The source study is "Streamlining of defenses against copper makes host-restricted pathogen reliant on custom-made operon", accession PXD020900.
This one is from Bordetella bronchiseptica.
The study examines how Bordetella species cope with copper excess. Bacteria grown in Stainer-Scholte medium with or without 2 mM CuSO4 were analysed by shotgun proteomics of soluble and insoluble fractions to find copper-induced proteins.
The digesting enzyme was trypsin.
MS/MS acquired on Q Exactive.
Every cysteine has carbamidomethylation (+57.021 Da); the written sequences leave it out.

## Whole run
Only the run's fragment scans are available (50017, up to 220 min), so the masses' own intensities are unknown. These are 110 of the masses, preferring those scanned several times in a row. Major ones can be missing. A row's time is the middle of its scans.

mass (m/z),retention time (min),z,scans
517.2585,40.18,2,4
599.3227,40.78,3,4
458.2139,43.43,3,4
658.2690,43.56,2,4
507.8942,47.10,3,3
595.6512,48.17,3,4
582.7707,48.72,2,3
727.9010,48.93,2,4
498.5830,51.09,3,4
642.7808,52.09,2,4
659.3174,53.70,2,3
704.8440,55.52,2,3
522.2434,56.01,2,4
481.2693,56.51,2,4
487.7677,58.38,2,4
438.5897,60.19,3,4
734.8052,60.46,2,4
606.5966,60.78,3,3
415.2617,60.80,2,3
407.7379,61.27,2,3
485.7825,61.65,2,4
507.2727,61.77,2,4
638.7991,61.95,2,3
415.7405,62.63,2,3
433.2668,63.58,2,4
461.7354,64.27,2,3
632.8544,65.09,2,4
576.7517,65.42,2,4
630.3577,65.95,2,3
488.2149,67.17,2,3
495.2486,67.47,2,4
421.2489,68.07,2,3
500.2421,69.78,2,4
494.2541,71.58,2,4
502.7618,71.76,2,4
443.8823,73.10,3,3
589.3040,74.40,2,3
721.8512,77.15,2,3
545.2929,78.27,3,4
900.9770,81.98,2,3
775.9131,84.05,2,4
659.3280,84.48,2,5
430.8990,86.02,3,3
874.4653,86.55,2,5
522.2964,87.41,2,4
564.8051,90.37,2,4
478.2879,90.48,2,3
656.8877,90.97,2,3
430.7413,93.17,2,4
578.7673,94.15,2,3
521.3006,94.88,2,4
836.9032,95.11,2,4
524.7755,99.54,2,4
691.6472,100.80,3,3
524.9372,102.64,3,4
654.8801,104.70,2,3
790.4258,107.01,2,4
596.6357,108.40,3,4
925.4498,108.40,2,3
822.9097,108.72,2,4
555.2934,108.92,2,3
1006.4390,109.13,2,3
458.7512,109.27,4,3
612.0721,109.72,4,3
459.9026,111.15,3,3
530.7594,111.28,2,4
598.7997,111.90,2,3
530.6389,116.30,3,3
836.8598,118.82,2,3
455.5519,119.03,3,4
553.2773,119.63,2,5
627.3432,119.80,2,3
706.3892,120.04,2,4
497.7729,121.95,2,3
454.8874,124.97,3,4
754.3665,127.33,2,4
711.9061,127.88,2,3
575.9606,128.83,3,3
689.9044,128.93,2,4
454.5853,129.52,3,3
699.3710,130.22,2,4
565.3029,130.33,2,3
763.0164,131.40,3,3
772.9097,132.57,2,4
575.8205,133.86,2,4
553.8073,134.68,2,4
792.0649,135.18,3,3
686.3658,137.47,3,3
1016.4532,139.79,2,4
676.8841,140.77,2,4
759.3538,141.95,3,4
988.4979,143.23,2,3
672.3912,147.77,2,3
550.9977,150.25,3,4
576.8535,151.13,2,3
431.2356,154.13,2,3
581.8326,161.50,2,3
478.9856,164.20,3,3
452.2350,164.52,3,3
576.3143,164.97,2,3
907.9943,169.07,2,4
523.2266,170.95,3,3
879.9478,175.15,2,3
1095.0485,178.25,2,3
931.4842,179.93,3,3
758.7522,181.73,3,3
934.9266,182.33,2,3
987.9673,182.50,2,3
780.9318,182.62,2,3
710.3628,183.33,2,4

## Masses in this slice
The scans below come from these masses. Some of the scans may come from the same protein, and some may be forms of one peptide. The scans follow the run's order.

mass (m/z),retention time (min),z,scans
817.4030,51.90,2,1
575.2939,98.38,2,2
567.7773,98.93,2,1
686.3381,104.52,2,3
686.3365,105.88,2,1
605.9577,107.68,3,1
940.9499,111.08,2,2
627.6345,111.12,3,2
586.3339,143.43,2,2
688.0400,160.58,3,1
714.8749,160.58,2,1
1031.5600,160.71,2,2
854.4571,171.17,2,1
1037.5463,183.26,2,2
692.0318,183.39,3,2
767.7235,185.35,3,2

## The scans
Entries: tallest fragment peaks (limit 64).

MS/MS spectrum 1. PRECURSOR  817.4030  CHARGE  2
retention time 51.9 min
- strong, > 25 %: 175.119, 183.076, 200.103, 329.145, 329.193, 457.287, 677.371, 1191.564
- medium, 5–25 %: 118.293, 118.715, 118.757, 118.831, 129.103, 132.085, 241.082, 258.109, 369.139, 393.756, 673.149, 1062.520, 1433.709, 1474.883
Best hit: unknown
Part of the spectrum fits: AQEIEEQQGYKPGR/2 at m/z 816.90, with 175.119: y1+; 200.103: b2+; 329.145: b3+; 329.193: y3+; 457.287: y4+; 677.371: y6+; 1433.709: y12+

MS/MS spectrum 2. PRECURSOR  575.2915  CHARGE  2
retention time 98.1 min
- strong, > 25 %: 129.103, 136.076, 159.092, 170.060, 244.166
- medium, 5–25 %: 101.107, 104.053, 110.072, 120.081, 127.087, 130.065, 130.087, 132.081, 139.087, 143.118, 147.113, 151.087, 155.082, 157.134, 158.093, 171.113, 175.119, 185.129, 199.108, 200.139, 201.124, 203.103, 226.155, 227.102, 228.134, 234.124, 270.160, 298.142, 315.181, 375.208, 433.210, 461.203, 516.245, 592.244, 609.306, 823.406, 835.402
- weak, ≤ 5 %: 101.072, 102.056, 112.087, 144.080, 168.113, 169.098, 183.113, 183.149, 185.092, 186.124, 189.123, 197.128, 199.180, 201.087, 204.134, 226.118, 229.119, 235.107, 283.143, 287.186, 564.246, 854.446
Best hit: KWPEAYMPK
Conf.: secure
Other candidates: none
Peak labels: 101.107: a1+; 102.056: E immonium; 104.053: M immonium; 129.103: y1-H2O+; 130.087: y1-NH3+; 136.076: Y immonium; 147.113: y1+; 159.092: W immonium; 226.155: y2-H2O+; 244.166: y2+; 287.186: a2+; 298.142: int PEA; 315.181: b2+; 375.208: y3+; 461.203: int PEAY; 592.244: int PEAYM; 609.306: y5+; 835.402: y7+

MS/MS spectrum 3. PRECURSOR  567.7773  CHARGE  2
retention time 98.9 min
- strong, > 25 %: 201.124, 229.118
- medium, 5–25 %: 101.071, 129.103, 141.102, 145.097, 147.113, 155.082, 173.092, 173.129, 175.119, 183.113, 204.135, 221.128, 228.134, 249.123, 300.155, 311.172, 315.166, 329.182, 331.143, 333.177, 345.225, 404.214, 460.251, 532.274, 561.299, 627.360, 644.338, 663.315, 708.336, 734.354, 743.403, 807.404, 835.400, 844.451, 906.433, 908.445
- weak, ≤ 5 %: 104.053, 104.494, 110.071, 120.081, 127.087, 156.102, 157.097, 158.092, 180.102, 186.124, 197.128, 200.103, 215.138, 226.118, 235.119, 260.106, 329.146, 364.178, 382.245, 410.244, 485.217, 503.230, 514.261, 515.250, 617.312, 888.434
Best hit: DLATAMQAEGK
Conf.: secure
Other candidates: none
Peak labels: 101.071: Q immonium; 104.053: M immonium; 129.103: y1-H2O+; 145.097: int AT-CO; 147.113: y1+; 155.082: int AT-H2O; 173.092: int AT; 186.124: y2-H2O+; 200.103: int QA; 201.124: a2+; 204.135: y2+; 229.118: b2+; 260.106: int MQ; 300.155: b3+; 315.166: y3-H2O+; 329.146: int QAE; 331.143: int AMQ; 333.177: y3+; 404.214: y4+; 514.261: y5-H2O+; 515.250: y5-NH3+; 532.274: y5+; 663.315: y6+; 734.354: y7+; 835.400: y8+; 906.433: y9+

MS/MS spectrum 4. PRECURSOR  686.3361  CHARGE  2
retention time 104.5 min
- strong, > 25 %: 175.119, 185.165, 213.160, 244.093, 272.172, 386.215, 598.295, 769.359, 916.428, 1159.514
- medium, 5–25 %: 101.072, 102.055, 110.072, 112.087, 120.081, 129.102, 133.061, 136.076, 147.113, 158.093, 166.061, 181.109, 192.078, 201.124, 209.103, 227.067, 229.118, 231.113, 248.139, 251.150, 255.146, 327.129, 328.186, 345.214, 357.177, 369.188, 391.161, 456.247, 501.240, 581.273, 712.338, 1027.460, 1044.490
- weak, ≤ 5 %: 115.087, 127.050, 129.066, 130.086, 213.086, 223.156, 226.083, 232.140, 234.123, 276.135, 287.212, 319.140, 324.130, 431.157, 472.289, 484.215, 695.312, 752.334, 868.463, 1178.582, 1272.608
Best hit: VLDQFGNPDNPR
Conf.: secure
Other candidates: none
Peak labels: 101.072: Q immonium; 112.087: R-NH3 immonium; 120.081: F immonium; 158.093: y1-NH3+; 175.119: y1+; 185.165: a2+; 201.124: int LD-CO; 213.086: int PD; 213.160: b2+; 229.118: int LD; 244.093: int DQ; 248.139: int QF-CO; 255.146: y2-NH3+; 272.172: y2+; 276.135: int QF; 319.140: int FGN; 327.129: int NPD; 328.186: b3+; 357.177: int LDQ; 369.188: y3-NH3+; 386.215: y3+; 391.161: int DQF; 456.247: b4+; 484.215: y4-NH3+; 501.240: y4+; 581.273: y5-NH3+; 598.295: y5+; 695.312: y6-NH3+; 712.338: y6+; 752.334: y7-NH3+; 769.359: y7+; 916.428: y8+; 1027.460: y9-NH3+; 1044.490: y9+; 1159.514: y10+; 1272.608: y11+

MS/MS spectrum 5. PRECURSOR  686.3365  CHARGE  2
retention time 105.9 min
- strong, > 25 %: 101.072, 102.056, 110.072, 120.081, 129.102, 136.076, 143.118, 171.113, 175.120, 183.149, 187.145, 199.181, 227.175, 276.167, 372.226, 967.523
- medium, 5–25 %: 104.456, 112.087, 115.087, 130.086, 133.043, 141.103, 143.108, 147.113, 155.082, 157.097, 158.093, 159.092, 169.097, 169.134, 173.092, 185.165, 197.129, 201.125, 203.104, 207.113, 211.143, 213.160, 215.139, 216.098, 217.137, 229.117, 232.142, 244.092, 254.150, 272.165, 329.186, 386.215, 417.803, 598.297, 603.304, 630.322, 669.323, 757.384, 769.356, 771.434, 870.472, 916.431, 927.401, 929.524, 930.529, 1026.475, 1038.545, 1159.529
The same precursor as scan 4. The peaks in common include scan 4's b2+, y1+, y3+, y5+, y7+, y8+ and y10+.
Best hit: VLDQFGNPDNPR
Conf.: secure
Other candidates: none
Peak labels: 101.072: Q immonium; 112.087: R-NH3 immonium; 120.081: F immonium; 158.093: y1-NH3+; 175.120: y1+; 185.165: a2+; 213.160: b2+; 386.215: y3+; 598.297: y5+; 769.356: y7+; 916.431: y8+; 1026.475: y9-H2O+; 1159.529: y10+

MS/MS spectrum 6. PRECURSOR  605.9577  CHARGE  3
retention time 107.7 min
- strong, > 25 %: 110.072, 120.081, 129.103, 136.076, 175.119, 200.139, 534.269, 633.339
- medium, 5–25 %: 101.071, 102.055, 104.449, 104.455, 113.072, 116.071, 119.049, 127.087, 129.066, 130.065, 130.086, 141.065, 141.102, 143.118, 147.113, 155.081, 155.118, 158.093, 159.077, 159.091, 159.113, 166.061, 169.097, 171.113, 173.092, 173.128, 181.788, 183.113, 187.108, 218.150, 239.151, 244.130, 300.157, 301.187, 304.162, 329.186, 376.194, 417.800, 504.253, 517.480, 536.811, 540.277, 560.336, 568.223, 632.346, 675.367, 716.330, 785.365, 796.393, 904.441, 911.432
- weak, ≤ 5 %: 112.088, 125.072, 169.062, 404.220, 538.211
Best hit: none found

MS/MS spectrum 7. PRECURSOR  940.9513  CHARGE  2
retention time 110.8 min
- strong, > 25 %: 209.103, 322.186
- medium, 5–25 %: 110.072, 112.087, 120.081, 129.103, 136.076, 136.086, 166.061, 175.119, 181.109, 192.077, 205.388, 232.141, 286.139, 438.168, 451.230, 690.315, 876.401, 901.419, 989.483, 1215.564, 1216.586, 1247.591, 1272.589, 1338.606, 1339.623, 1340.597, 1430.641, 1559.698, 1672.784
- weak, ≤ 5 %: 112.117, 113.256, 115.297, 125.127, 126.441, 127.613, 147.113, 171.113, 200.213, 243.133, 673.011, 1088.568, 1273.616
Best hit: AHIEGTGPEIWNQTDGR
Conf.: secure
Other candidates: none
Peak labels: 110.072: H immonium; 112.087: R-NH3 immonium; 175.119: y1+; 181.109: a2+; 209.103: b2+; 232.141: y2+; 243.133: int IE; 322.186: b3+; 451.230: b4+; 690.315: y6+; 876.401: y7+; 989.483: y8+; 1215.564: y10+; 1272.589: y11+; 1430.641: y13+; 1559.698: y14+; 1672.784: y15+

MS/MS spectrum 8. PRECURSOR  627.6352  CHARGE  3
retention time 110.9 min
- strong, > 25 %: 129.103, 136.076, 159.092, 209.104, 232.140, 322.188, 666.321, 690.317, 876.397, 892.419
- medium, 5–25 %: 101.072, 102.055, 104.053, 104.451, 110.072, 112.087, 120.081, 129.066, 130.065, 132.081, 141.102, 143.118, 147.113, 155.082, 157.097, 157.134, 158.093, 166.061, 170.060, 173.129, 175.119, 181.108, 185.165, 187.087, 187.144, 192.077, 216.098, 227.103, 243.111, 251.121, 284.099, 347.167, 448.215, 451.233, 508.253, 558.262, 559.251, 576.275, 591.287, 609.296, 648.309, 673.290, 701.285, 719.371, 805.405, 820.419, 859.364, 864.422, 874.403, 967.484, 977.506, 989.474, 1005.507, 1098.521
The same neutral mass as scan 7, at another charge and at about the same time. Recurring here: that scan's b2+, b3+, b4+, y1+, y2+, y6+, y7+ and y8+.
Best hit: AHIEGTGPEIWNQTDGR
Conf.: secure
Other candidates: none
Peak labels: 101.072: Q immonium; 102.055: E immonium; 110.072: H immonium; 112.087: R-NH3 immonium; 155.082: int GP; 158.093: y1-NH3+; 159.092: W immonium; 175.119: y1+; 181.108: a2+; 209.104: b2+; 216.098: y4-NH3++; 227.103: int PE; 232.140: y2+; 243.111: int NQ; 322.188: b3+; 347.167: y3+; 448.215: y4+; 451.233: b4+; 508.253: b5+; 558.262: y5-H2O+; 559.251: y5-NH3+; 576.275: y5+; 591.287: b6-H2O+; 609.296: b6+; 648.309: b7-H2O+; 666.321: b7+; 673.290: y6-NH3+; 690.317: y6+; 859.364: y7-NH3+; 864.422: a9+; 874.403: b9-H2O+; 876.397: y7+; 892.419: b9+; 977.506: a10+; 989.474: y8+; 1005.507: b10+
Probable co-eluting peptide: GVMFTGSTEVAR/2 at m/z 627.81, with 157.097: b2+; 719.371: y7+; 820.419: y8+; 967.484: y9+; 1098.521: y10+

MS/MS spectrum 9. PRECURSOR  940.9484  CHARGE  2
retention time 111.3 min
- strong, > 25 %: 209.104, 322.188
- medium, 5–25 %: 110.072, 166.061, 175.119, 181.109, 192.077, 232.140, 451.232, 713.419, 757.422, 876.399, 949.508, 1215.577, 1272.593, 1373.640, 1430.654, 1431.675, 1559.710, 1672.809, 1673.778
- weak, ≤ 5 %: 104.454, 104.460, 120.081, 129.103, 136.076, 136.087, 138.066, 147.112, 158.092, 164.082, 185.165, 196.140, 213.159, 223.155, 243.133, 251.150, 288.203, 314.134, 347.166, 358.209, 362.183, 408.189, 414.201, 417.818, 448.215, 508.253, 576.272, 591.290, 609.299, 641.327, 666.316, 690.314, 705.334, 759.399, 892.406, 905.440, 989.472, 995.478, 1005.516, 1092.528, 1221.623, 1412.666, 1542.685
The same neutral mass as scan 8, at another charge and at about the same time. Recurring here: that scan's y1+, y2+, y3+, y4+, y5+, y6+, y7+ and y8+.
Best hit: AHIEGTGPEIWNQTDGR
Conf.: secure
Other candidates: none
Peak labels: 110.072: H immonium; 158.092: y1-NH3+; 175.119: y1+; 181.109: a2+; 209.104: b2+; 223.155: int HI-CO; 232.140: y2+; 243.133: int IE; 251.150: int HI; 322.188: b3+; 347.166: y3+; 448.215: y4+; 451.232: b4+; 508.253: b5+; 576.272: y5+; 591.290: b6-H2O+; 609.299: b6+; 666.316: b7+; 690.314: y6+; 876.399: y7+; 892.406: b9+; 905.440: y16++; 989.472: y8+; 1005.516: b10+; 1215.577: y10+; 1272.593: y11+; 1373.640: y12+; 1412.666: y13-H2O+; 1430.654: y13+; 1542.685: y14-NH3+; 1559.710: y14+; 1672.809: y15+

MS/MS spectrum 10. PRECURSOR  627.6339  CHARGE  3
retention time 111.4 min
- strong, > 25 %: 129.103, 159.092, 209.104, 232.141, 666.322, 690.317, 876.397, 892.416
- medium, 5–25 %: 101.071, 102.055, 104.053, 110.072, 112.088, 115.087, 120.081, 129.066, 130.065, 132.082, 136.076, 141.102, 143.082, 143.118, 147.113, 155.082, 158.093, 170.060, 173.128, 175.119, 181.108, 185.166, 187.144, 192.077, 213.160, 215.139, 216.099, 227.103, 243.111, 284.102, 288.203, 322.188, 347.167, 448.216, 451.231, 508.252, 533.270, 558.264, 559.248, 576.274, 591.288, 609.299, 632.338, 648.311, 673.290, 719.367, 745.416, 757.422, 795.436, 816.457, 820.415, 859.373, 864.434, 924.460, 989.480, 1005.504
The same neutral mass as scan 9, at another charge and at about the same time. The peaks in common include scan 9's y1+, y2+, y3+, y4+, y5+, y6+, y7+ and y8+.
Best hit: AHIEGTGPEIWNQTDGR
Conf.: secure
Other candidates: none
Peak labels: 101.071: Q immonium; 102.055: E immonium; 110.072: H immonium; 112.088: R-NH3 immonium; 155.082: int GP; 158.093: y1-NH3+; 159.092: W immonium; 175.119: y1+; 181.108: a2+; 209.104: b2+; 216.099: y4-NH3++; 227.103: int PE; 232.141: y2+; 243.111: int NQ; 322.188: b3+; 347.167: y3+; 448.216: y4+; 451.231: b4+; 508.252: b5+; 558.264: y5-H2O+; 559.248: y5-NH3+; 576.274: y5+; 591.288: b6-H2O+; 609.299: b6+; 648.311: b7-H2O+; 666.322: b7+; 673.290: y6-NH3+; 690.317: y6+; 859.373: y7-NH3+; 876.397: y7+; 892.416: b9+; 989.480: y8+; 1005.504: b10+

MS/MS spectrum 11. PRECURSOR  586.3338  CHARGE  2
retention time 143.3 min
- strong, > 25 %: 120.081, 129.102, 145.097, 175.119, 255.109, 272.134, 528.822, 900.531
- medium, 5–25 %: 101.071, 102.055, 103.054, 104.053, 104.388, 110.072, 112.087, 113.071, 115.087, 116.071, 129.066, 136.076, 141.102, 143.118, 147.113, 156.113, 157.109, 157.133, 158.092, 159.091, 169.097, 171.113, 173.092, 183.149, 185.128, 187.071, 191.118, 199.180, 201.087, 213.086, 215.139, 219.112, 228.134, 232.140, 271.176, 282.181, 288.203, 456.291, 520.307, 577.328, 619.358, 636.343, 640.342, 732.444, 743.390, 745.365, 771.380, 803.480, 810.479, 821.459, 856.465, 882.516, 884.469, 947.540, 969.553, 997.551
Best hit: DRPALSMILR
Conf.: secure
Other candidates: none
Peak labels: 104.053: M immonium; 112.087: R-NH3 immonium; 141.102: int PA-CO; 157.109: y1-H2O+; 157.133: int AL-CO; 158.092: y1-NH3+; 169.097: int PA; 175.119: y1+; 185.128: int AL; 255.109: b2-NH3+; 271.176: y2-NH3+; 272.134: b2+; 282.181: int PAL; 288.203: y2+; 520.307: y9-NH3++; 528.822: y9++; 577.328: precursor-H2O++; 619.358: y5+; 640.342: b6+; 732.444: y6+; 743.390: a7+; 771.380: b7+; 803.480: y7+; 856.465: a8+; 882.516: y8-H2O+; 884.469: b8+; 900.531: y8+; 969.553: a9+; 997.551: b9+

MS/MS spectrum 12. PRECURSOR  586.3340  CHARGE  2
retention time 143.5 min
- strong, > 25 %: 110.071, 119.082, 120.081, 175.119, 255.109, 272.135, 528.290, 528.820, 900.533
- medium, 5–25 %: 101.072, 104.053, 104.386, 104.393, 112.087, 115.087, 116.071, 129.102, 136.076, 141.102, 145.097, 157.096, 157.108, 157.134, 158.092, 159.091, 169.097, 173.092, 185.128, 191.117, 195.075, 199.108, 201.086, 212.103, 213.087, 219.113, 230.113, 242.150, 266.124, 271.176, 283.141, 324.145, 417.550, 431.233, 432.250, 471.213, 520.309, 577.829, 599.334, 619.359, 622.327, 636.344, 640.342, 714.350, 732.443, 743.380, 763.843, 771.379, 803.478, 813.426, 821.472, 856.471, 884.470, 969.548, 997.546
The same precursor as scan 11 and at about the same time. Recurring here: that scan's b8+, b9+, y1+, y5+, y6+, y7+, y8+ and y9++.
Best hit: DRPALSMILR
Conf.: secure
Other candidates: none
Peak labels: 104.053: M immonium; 112.087: R-NH3 immonium; 141.102: int PA-CO; 157.108: y1-H2O+; 157.134: int AL-CO; 158.092: y1-NH3+; 169.097: int PA; 175.119: y1+; 185.128: int AL; 255.109: b2-NH3+; 271.176: y2-NH3+; 272.135: b2+; 520.309: y9-NH3++; 528.820: y9++; 619.359: y5+; 622.327: b6-H2O+; 640.342: b6+; 732.443: y6+; 771.379: b7+; 803.478: y7+; 856.471: a8+; 884.470: b8+; 900.533: y8+; 969.548: a9+; 997.546: b9+
Probable co-eluting peptide: TQFWHQLVDAPGQAR/3 at m/z 585.30, with 230.113: b2+; 431.233: y4+; 528.290: y5+; 714.350: y7+; 813.426: y8+

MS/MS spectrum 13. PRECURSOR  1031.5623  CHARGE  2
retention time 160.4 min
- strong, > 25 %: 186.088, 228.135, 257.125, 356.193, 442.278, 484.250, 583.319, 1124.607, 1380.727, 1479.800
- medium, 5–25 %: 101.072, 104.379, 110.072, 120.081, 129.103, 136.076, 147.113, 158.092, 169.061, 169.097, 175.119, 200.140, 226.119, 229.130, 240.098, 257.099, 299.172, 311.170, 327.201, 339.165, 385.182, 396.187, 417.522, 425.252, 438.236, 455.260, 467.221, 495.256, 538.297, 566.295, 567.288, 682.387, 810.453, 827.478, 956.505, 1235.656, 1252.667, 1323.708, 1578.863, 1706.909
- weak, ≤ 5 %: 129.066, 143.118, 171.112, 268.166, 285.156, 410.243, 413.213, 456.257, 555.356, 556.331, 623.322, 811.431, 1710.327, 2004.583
Best hit: NAAVQVVGAQPAEGSQIPGIR
Conf.: probable
Other candidates: none
Peak labels: 101.072: Q immonium; 129.066: int GA; 143.118: int AV-CO; 158.092: a2+; 169.061: b2-NH3+; 169.097: int PA; 171.112: int AV; 175.119: y1+; 186.088: b2+; 200.140: int VQ-CO; 226.119: int QP; 228.135: int VQ; 229.130: a3+; 240.098: b3-NH3+; 257.125: b3+; 268.166: int IPG; 299.172: int AVQ; 327.201: int VQV; 339.165: b4-NH3+; 356.193: b4+; 425.252: y4-NH3+; 442.278: y4+; 456.257: a5+; 467.221: b5-NH3+; 484.250: b5+; 555.356: y5+; 566.295: b6-NH3+; 583.319: b6+; 682.387: b7+; 810.453: b9+; 827.478: y8+; 956.505: y9+; 1124.607: y11+; 1235.656: b13+; 1252.667: y12+; 1323.708: y13+; 1380.727: y14+; 1479.800: y15+; 1578.863: y16+; 1706.909: y17+

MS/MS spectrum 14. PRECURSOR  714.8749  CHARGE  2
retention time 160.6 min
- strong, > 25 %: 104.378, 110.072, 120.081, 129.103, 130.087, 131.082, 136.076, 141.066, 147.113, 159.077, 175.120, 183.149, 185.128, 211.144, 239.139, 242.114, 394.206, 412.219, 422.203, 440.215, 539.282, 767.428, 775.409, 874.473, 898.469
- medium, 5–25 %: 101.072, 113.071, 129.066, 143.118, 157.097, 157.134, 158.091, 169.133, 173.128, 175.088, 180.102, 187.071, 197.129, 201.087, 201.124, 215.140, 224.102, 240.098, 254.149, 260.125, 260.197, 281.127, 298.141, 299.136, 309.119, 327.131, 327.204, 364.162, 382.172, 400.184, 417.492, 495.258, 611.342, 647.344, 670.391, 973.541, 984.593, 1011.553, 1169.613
Best hit: GTTGTIMGVSTYLK
Conf.: secure
Other candidates: none
Peak labels: 129.103: y1-H2O+; 130.087: y1-NH3+; 131.082: a2+; 136.076: Y immonium; 141.066: b2-H2O+; 147.113: y1+; 159.077: b2+; 242.114: b3-H2O+; 260.125: b3+; 260.197: y2+; 299.136: b4-H2O+; 400.184: b5-H2O+; 611.342: y5+; 767.428: y7+; 898.469: y8+; 1011.553: y9+; 1169.613: y11+

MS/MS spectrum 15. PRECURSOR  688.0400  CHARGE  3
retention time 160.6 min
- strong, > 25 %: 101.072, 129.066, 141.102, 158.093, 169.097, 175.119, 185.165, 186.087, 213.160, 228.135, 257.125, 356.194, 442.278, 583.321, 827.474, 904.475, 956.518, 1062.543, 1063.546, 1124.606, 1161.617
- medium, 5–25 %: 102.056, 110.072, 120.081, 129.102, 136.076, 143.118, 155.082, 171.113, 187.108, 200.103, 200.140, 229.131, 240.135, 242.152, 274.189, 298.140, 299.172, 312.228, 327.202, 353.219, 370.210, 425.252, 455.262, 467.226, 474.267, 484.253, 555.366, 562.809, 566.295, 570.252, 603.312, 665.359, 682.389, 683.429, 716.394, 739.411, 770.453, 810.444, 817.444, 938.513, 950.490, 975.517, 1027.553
The same neutral mass as scan 13, at another charge and at about the same time. Recurring here: scan 13's b7+, b9+, y1+, y4+, y5+, y8+, y9+ and y11+.
Best hit: NAAVQVVGAQPAEGSQIPGIR
Conf.: secure
Other candidates: none
Peak labels: 101.072: Q immonium; 102.056: E immonium; 129.066: int GA; 141.102: int PA-CO; 143.118: int AV-CO; 155.082: int PG; 158.093: a2+; 169.097: int PA; 171.113: int AV; 175.119: y1+; 186.087: b2+; 200.103: int AQ; 200.140: int VQ-CO; 228.135: int VQ; 229.131: a3+; 242.152: int QI; 257.125: b3+; 298.140: int PAE; 299.172: int AVQ; 327.202: int VQV; 356.194: b4+; 370.210: int AAVQ; 425.252: y4-NH3+; 442.278: y4+; 467.226: b5-NH3+; 484.253: b5+; 555.366: y5+; 562.809: y11++; 566.295: b6-NH3+; 570.252: int PAEGSQ; 583.321: b6+; 665.359: b7-NH3+; 682.389: b7+; 739.411: b8+; 770.453: y7+; 810.444: b9+; 827.474: y8+; 938.513: b10+; 956.518: y9+; 1027.553: y10+; 1124.606: y11+
Probable co-eluting peptide: VLVSASTLEAEVR/2 at m/z 687.39, with 213.160: b2+; 274.189: y2+; 312.228: b3+; 474.267: y4+; 603.312: y5+; 716.394: y6+; 817.444: y7+; 904.475: y8+; 975.517: y9+; 1062.543: y10+; 1161.617: y11+

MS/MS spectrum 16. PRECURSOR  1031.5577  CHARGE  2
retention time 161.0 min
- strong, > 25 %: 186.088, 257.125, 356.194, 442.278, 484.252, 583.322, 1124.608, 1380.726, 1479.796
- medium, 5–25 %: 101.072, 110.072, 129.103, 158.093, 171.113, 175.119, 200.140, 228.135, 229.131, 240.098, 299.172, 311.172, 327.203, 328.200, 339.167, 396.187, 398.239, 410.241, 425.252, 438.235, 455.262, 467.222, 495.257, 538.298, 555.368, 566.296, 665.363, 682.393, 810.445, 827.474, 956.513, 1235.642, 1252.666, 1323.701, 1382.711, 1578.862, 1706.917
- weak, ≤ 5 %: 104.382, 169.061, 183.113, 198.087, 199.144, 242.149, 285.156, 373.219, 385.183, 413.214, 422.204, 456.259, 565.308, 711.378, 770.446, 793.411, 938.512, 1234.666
The same neutral mass as scan 15, in a different charge state and at about the same time. Recurring here: that scan's b10+, y1+, y4+, y5+, y7+, y8+, y9+ and y11+.
Best hit: NAAVQVVGAQPAEGSQIPGIR
Conf.: secure
Other candidates: none
Peak labels: 101.072: Q immonium; 158.093: a2+; 169.061: b2-NH3+; 171.113: int AV; 175.119: y1+; 186.088: b2+; 199.144: int VV; 200.140: int VQ-CO; 228.135: int VQ; 229.131: a3+; 240.098: b3-NH3+; 242.149: int QI; 257.125: b3+; 299.172: int AVQ; 327.203: int VQV; 328.200: y3-NH3+; 339.167: b4-NH3+; 356.194: b4+; 398.239: int AVQV; 425.252: y4-NH3+; 442.278: y4+; 456.259: a5+; 467.222: b5-NH3+; 484.252: b5+; 555.368: y5+; 565.308: b6-H2O+; 566.296: b6-NH3+; 583.322: b6+; 665.363: b7-NH3+; 682.393: b7+; 770.446: y7+; 810.445: b9+; 827.474: y8+; 938.512: b10+; 956.513: y9+; 1124.608: y11+; 1234.666: y12-H2O+; 1235.642: b13+; 1252.666: y12+; 1323.701: y13+; 1380.726: y14+; 1479.796: y15+; 1578.862: y16+; 1706.917: y17+

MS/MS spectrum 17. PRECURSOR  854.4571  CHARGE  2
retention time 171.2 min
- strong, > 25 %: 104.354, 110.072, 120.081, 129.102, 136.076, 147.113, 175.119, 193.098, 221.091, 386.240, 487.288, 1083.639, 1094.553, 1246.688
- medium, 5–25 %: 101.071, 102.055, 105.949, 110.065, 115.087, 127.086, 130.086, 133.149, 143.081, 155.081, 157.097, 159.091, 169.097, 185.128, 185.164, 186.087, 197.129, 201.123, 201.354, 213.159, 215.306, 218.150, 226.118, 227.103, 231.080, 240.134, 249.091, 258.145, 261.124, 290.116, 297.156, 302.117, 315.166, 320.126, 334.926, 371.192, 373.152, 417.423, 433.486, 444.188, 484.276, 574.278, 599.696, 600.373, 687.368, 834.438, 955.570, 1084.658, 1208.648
Best hit: AAM(ox)TAYGAELILTPAAK
Conf.: secure
Other candidates: none
Peak labels: 102.055: E immonium; 115.087: a2+; 129.102: y1-H2O+; 130.086: y1-NH3+; 136.076: Y immonium; 143.081: b2+; 147.113: y1+; 201.123: y2-NH3+; 218.150: y2+; 226.118: b3-CH4SO+; 240.134: int PAA; 290.116: b3+; 302.117: int AM(ox)T-H2O; 320.126: int AM(ox)T; 371.192: int GAEL; 373.152: b4-H2O+; 386.240: y4+; 444.188: b5-H2O+; 487.288: y5+; 600.373: y6+; 955.570: y9+; 1083.639: y11+; 1246.688: y12+

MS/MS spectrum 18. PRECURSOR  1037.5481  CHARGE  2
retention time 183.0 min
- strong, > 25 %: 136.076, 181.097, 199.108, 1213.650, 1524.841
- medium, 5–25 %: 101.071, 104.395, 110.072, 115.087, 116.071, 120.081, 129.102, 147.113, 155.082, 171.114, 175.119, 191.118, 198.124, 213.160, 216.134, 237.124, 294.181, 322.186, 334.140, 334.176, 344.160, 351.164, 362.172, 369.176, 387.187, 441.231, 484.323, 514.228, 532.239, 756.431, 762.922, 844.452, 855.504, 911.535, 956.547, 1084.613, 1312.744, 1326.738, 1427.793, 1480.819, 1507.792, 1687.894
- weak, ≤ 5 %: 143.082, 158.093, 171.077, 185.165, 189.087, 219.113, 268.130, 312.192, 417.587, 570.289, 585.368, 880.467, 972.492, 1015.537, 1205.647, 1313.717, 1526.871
Best hit: STPTYPTIEQTVGNTPLVR
Conf.: secure
Other candidates: none
Peak labels: 101.071: Q immonium; 136.076: Y immonium; 158.093: y1-NH3+; 171.077: b2-H2O+; 171.114: int TP-CO; 175.119: y1+; 181.097: int TP-H2O; 185.165: int LV-CO; 189.087: b2+; 199.108: int TP; 213.160: int LV; 268.130: b3-H2O+; 294.181: int PTI-H2O; 312.192: int PTI; 344.160: int PTY-H2O; 362.172: int PTY; 369.176: b4-H2O+; 387.187: b4+; 441.231: int PTIE; 484.323: y4+; 532.239: b5-H2O+; 585.368: y5+; 756.431: y7+; 762.922: y14++; 844.452: y15++; 855.504: y8+; 956.547: y9+; 1084.613: y10+; 1213.650: y11+; 1326.738: y12+; 1427.793: y13+; 1507.792: y14-NH3+; 1524.841: y14+; 1687.894: y15+

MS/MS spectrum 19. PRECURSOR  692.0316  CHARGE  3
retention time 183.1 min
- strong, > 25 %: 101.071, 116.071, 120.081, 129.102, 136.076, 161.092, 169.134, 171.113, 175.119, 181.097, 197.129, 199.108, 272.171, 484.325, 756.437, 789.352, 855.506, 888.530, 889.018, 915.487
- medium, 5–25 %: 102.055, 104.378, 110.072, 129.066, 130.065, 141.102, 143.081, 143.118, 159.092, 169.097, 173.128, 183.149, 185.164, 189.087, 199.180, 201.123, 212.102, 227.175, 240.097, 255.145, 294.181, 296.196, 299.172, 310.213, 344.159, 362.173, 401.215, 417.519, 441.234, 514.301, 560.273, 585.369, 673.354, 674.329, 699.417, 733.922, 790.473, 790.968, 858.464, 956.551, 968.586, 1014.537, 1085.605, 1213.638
Same neutral mass as scan 18, at another charge and at about the same time. The peaks in common include scan 18's b2+, y1+, y4+, y5+, y7+, y8+, y9+ and y11+.
Best hit: STPTYPTIEQTVGNTPLVR
Conf.: secure
Other candidates: none
Peak labels: 101.071: Q immonium; 102.055: E immonium; 136.076: Y immonium; 161.092: a2+; 175.119: y1+; 189.087: b2+; 310.213: int PLV; 344.159: int PTY-H2O; 362.173: int PTY; 441.234: int PTIE; 484.325: y4+; 560.273: int PTYPT; 585.369: y5+; 673.354: int PTYPTI; 699.417: y6+; 756.437: y7+; 855.506: y8+; 956.551: y9+; 1213.638: y11+
Probable co-eluting peptide: KVPVVYDGVGKDTWETSLDCIEPR/4 at m/z 691.60, with 272.171: y2+; 401.215: y3+; 514.301: y4+; 674.329: y5+; 789.352: y6+

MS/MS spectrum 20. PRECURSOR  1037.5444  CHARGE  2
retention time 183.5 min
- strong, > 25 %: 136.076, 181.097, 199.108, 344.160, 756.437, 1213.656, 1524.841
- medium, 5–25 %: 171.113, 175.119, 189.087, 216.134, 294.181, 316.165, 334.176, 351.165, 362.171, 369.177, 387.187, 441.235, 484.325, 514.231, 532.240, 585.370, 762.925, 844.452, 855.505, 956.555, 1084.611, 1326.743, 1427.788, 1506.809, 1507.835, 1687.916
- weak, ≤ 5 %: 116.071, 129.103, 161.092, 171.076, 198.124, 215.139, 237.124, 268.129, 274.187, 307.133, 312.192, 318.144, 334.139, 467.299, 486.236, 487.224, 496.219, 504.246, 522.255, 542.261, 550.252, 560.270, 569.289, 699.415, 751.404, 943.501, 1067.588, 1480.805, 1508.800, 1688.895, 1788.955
The same neutral mass as scan 19, in a different charge state and at about the same time. Recurring here: scan 19's y1+, y4+, y5+, y6+, y7+, y8+, y9+ and y11+.
Best hit: STPTYPTIEQTVGNTPLVR
Conf.: secure
Other candidates: none
Peak labels: 136.076: Y immonium; 161.092: a2+; 171.076: b2-H2O+; 171.113: int TP-CO; 175.119: y1+; 181.097: int TP-H2O; 189.087: b2+; 199.108: int TP; 215.139: int TI; 268.129: b3-H2O+; 274.187: y2+; 294.181: int PTI-H2O; 312.192: int PTI; 344.160: int PTY-H2O; 362.171: int PTY; 369.177: b4-H2O+; 387.187: b4+; 441.235: int PTIE; 467.299: y4-NH3+; 484.325: y4+; 522.255: a5+; 532.240: b5-H2O+; 550.252: b5+; 560.270: int PTYPT; 569.289: int PTIEQ; 585.370: y5+; 699.415: y6+; 756.437: y7+; 762.925: y14++; 844.452: y15++; 855.505: y8+; 943.501: y17++; 956.555: y9+; 1067.588: y10-NH3+; 1084.611: y10+; 1213.656: y11+; 1326.743: y12+; 1427.788: y13+; 1524.841: y14+; 1687.916: y15+; 1788.955: y16+

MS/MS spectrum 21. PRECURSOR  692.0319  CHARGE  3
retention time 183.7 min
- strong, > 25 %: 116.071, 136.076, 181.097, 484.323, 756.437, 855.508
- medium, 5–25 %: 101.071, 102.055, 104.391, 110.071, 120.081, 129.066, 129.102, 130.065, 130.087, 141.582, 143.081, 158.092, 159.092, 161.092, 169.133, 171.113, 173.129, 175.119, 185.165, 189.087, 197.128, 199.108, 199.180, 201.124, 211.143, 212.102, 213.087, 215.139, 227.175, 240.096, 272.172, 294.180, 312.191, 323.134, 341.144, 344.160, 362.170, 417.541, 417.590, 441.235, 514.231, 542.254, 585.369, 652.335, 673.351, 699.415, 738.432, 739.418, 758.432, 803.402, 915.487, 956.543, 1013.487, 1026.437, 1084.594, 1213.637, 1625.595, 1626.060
Same neutral mass as scan 20, in a different charge state and at about the same time. Recurring here: scan 20's y4+, y5+, y6+, y7+, y8+, y9+, y10+ and y11+.
Best hit: STPTYPTIEQTVGNTPLVR
Conf.: secure
Other candidates: none
Peak labels: 101.071: Q immonium; 102.055: E immonium; 136.076: Y immonium; 158.092: y1-NH3+; 161.092: a2+; 171.113: int TP-CO; 173.129: int TV-CO; 175.119: y1+; 181.097: int TP-H2O; 189.087: b2+; 197.128: int TI-H2O; 199.108: int TP; 201.124: int TV; 211.143: int PL; 215.139: int TI; 294.180: int PTI-H2O; 312.191: int PTI; 344.160: int PTY-H2O; 362.170: int PTY; 441.235: int PTIE; 484.323: y4+; 585.369: y5+; 673.351: int PTYPTI; 699.415: y6+; 738.432: y7-H2O+; 739.418: y7-NH3+; 756.437: y7+; 855.508: y8+; 956.543: y9+; 1084.594: y10+; 1213.637: y11+

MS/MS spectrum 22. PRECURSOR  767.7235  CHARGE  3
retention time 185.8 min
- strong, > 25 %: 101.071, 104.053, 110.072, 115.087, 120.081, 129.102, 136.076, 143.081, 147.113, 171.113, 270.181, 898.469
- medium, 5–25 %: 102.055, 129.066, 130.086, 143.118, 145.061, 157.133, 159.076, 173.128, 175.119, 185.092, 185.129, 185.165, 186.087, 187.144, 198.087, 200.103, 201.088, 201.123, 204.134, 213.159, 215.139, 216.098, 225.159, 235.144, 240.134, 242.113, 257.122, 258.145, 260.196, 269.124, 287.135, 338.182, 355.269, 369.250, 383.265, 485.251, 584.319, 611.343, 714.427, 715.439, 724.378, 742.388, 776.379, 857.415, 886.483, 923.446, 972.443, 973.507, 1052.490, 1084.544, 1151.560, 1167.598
Relative to scan 14, this peptide measures about 872.41 Da heavier. Recurring here: scan 14's y1+, y2+, y5+ and y8+.
Best hit: VTHFVSAMGTTGTIMGVSTYLK
Conf.: probable
Other candidates: none
Peak labels: 104.053: M immonium; 110.072: H immonium; 120.081: F immonium; 129.102: y1-H2O+; 130.086: y1-NH3+; 136.076: Y immonium; 147.113: y1+; 173.128: a2+; 201.123: b2+; 240.134: int VSA-H2O; 258.145: int VSA; 260.196: y2+; 338.182: b3+; 485.251: b4+; 584.319: b5+; 611.343: y5+; 724.378: b7-H2O+; 742.388: b7+; 898.469: y8+

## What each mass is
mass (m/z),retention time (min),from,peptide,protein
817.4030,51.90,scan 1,unknown,-
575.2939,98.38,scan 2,KWPEAYMPK,cysM
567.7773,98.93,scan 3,DLATAMQAEGK,cysM
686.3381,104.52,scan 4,VLDQFGNPDNPR,cysM
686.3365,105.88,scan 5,VLDQFGNPDNPR,cysM
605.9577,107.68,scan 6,unknown,-
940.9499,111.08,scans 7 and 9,AHIEGTGPEIWNQTDGR,cysM
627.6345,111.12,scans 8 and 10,AHIEGTGPEIWNQTDGR,cysM
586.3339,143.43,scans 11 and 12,DRPALSMILR,cysM
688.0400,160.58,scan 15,NAAVQVVGAQPAEGSQIPGIR,cysM
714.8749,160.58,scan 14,GTTGTIMGVSTYLK,cysM
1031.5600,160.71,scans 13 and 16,NAAVQVVGAQPAEGSQIPGIR,cysM
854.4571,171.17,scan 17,AAM(ox)TAYGAELILTPAAK,cysM
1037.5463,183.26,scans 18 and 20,STPTYPTIEQTVGNTPLVR,cysM
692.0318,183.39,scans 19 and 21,STPTYPTIEQTVGNTPLVR,cysM
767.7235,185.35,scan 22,VTHFVSAMGTTGTIMGVSTYLK,cysM

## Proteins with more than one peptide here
- Scans 2, 3, 4, 5, 7, 8, 9, 10, 11, 12, 13, 14, 15, 16, 17, 18, 19, 20, 21 and 22: 10 peptides of Cysteine synthase (cysM, A0ABR4RA02). These scans cover residues 2-20, 51-60, 110-126, 134-144, 147-197 and 200-229 of its 303 residues.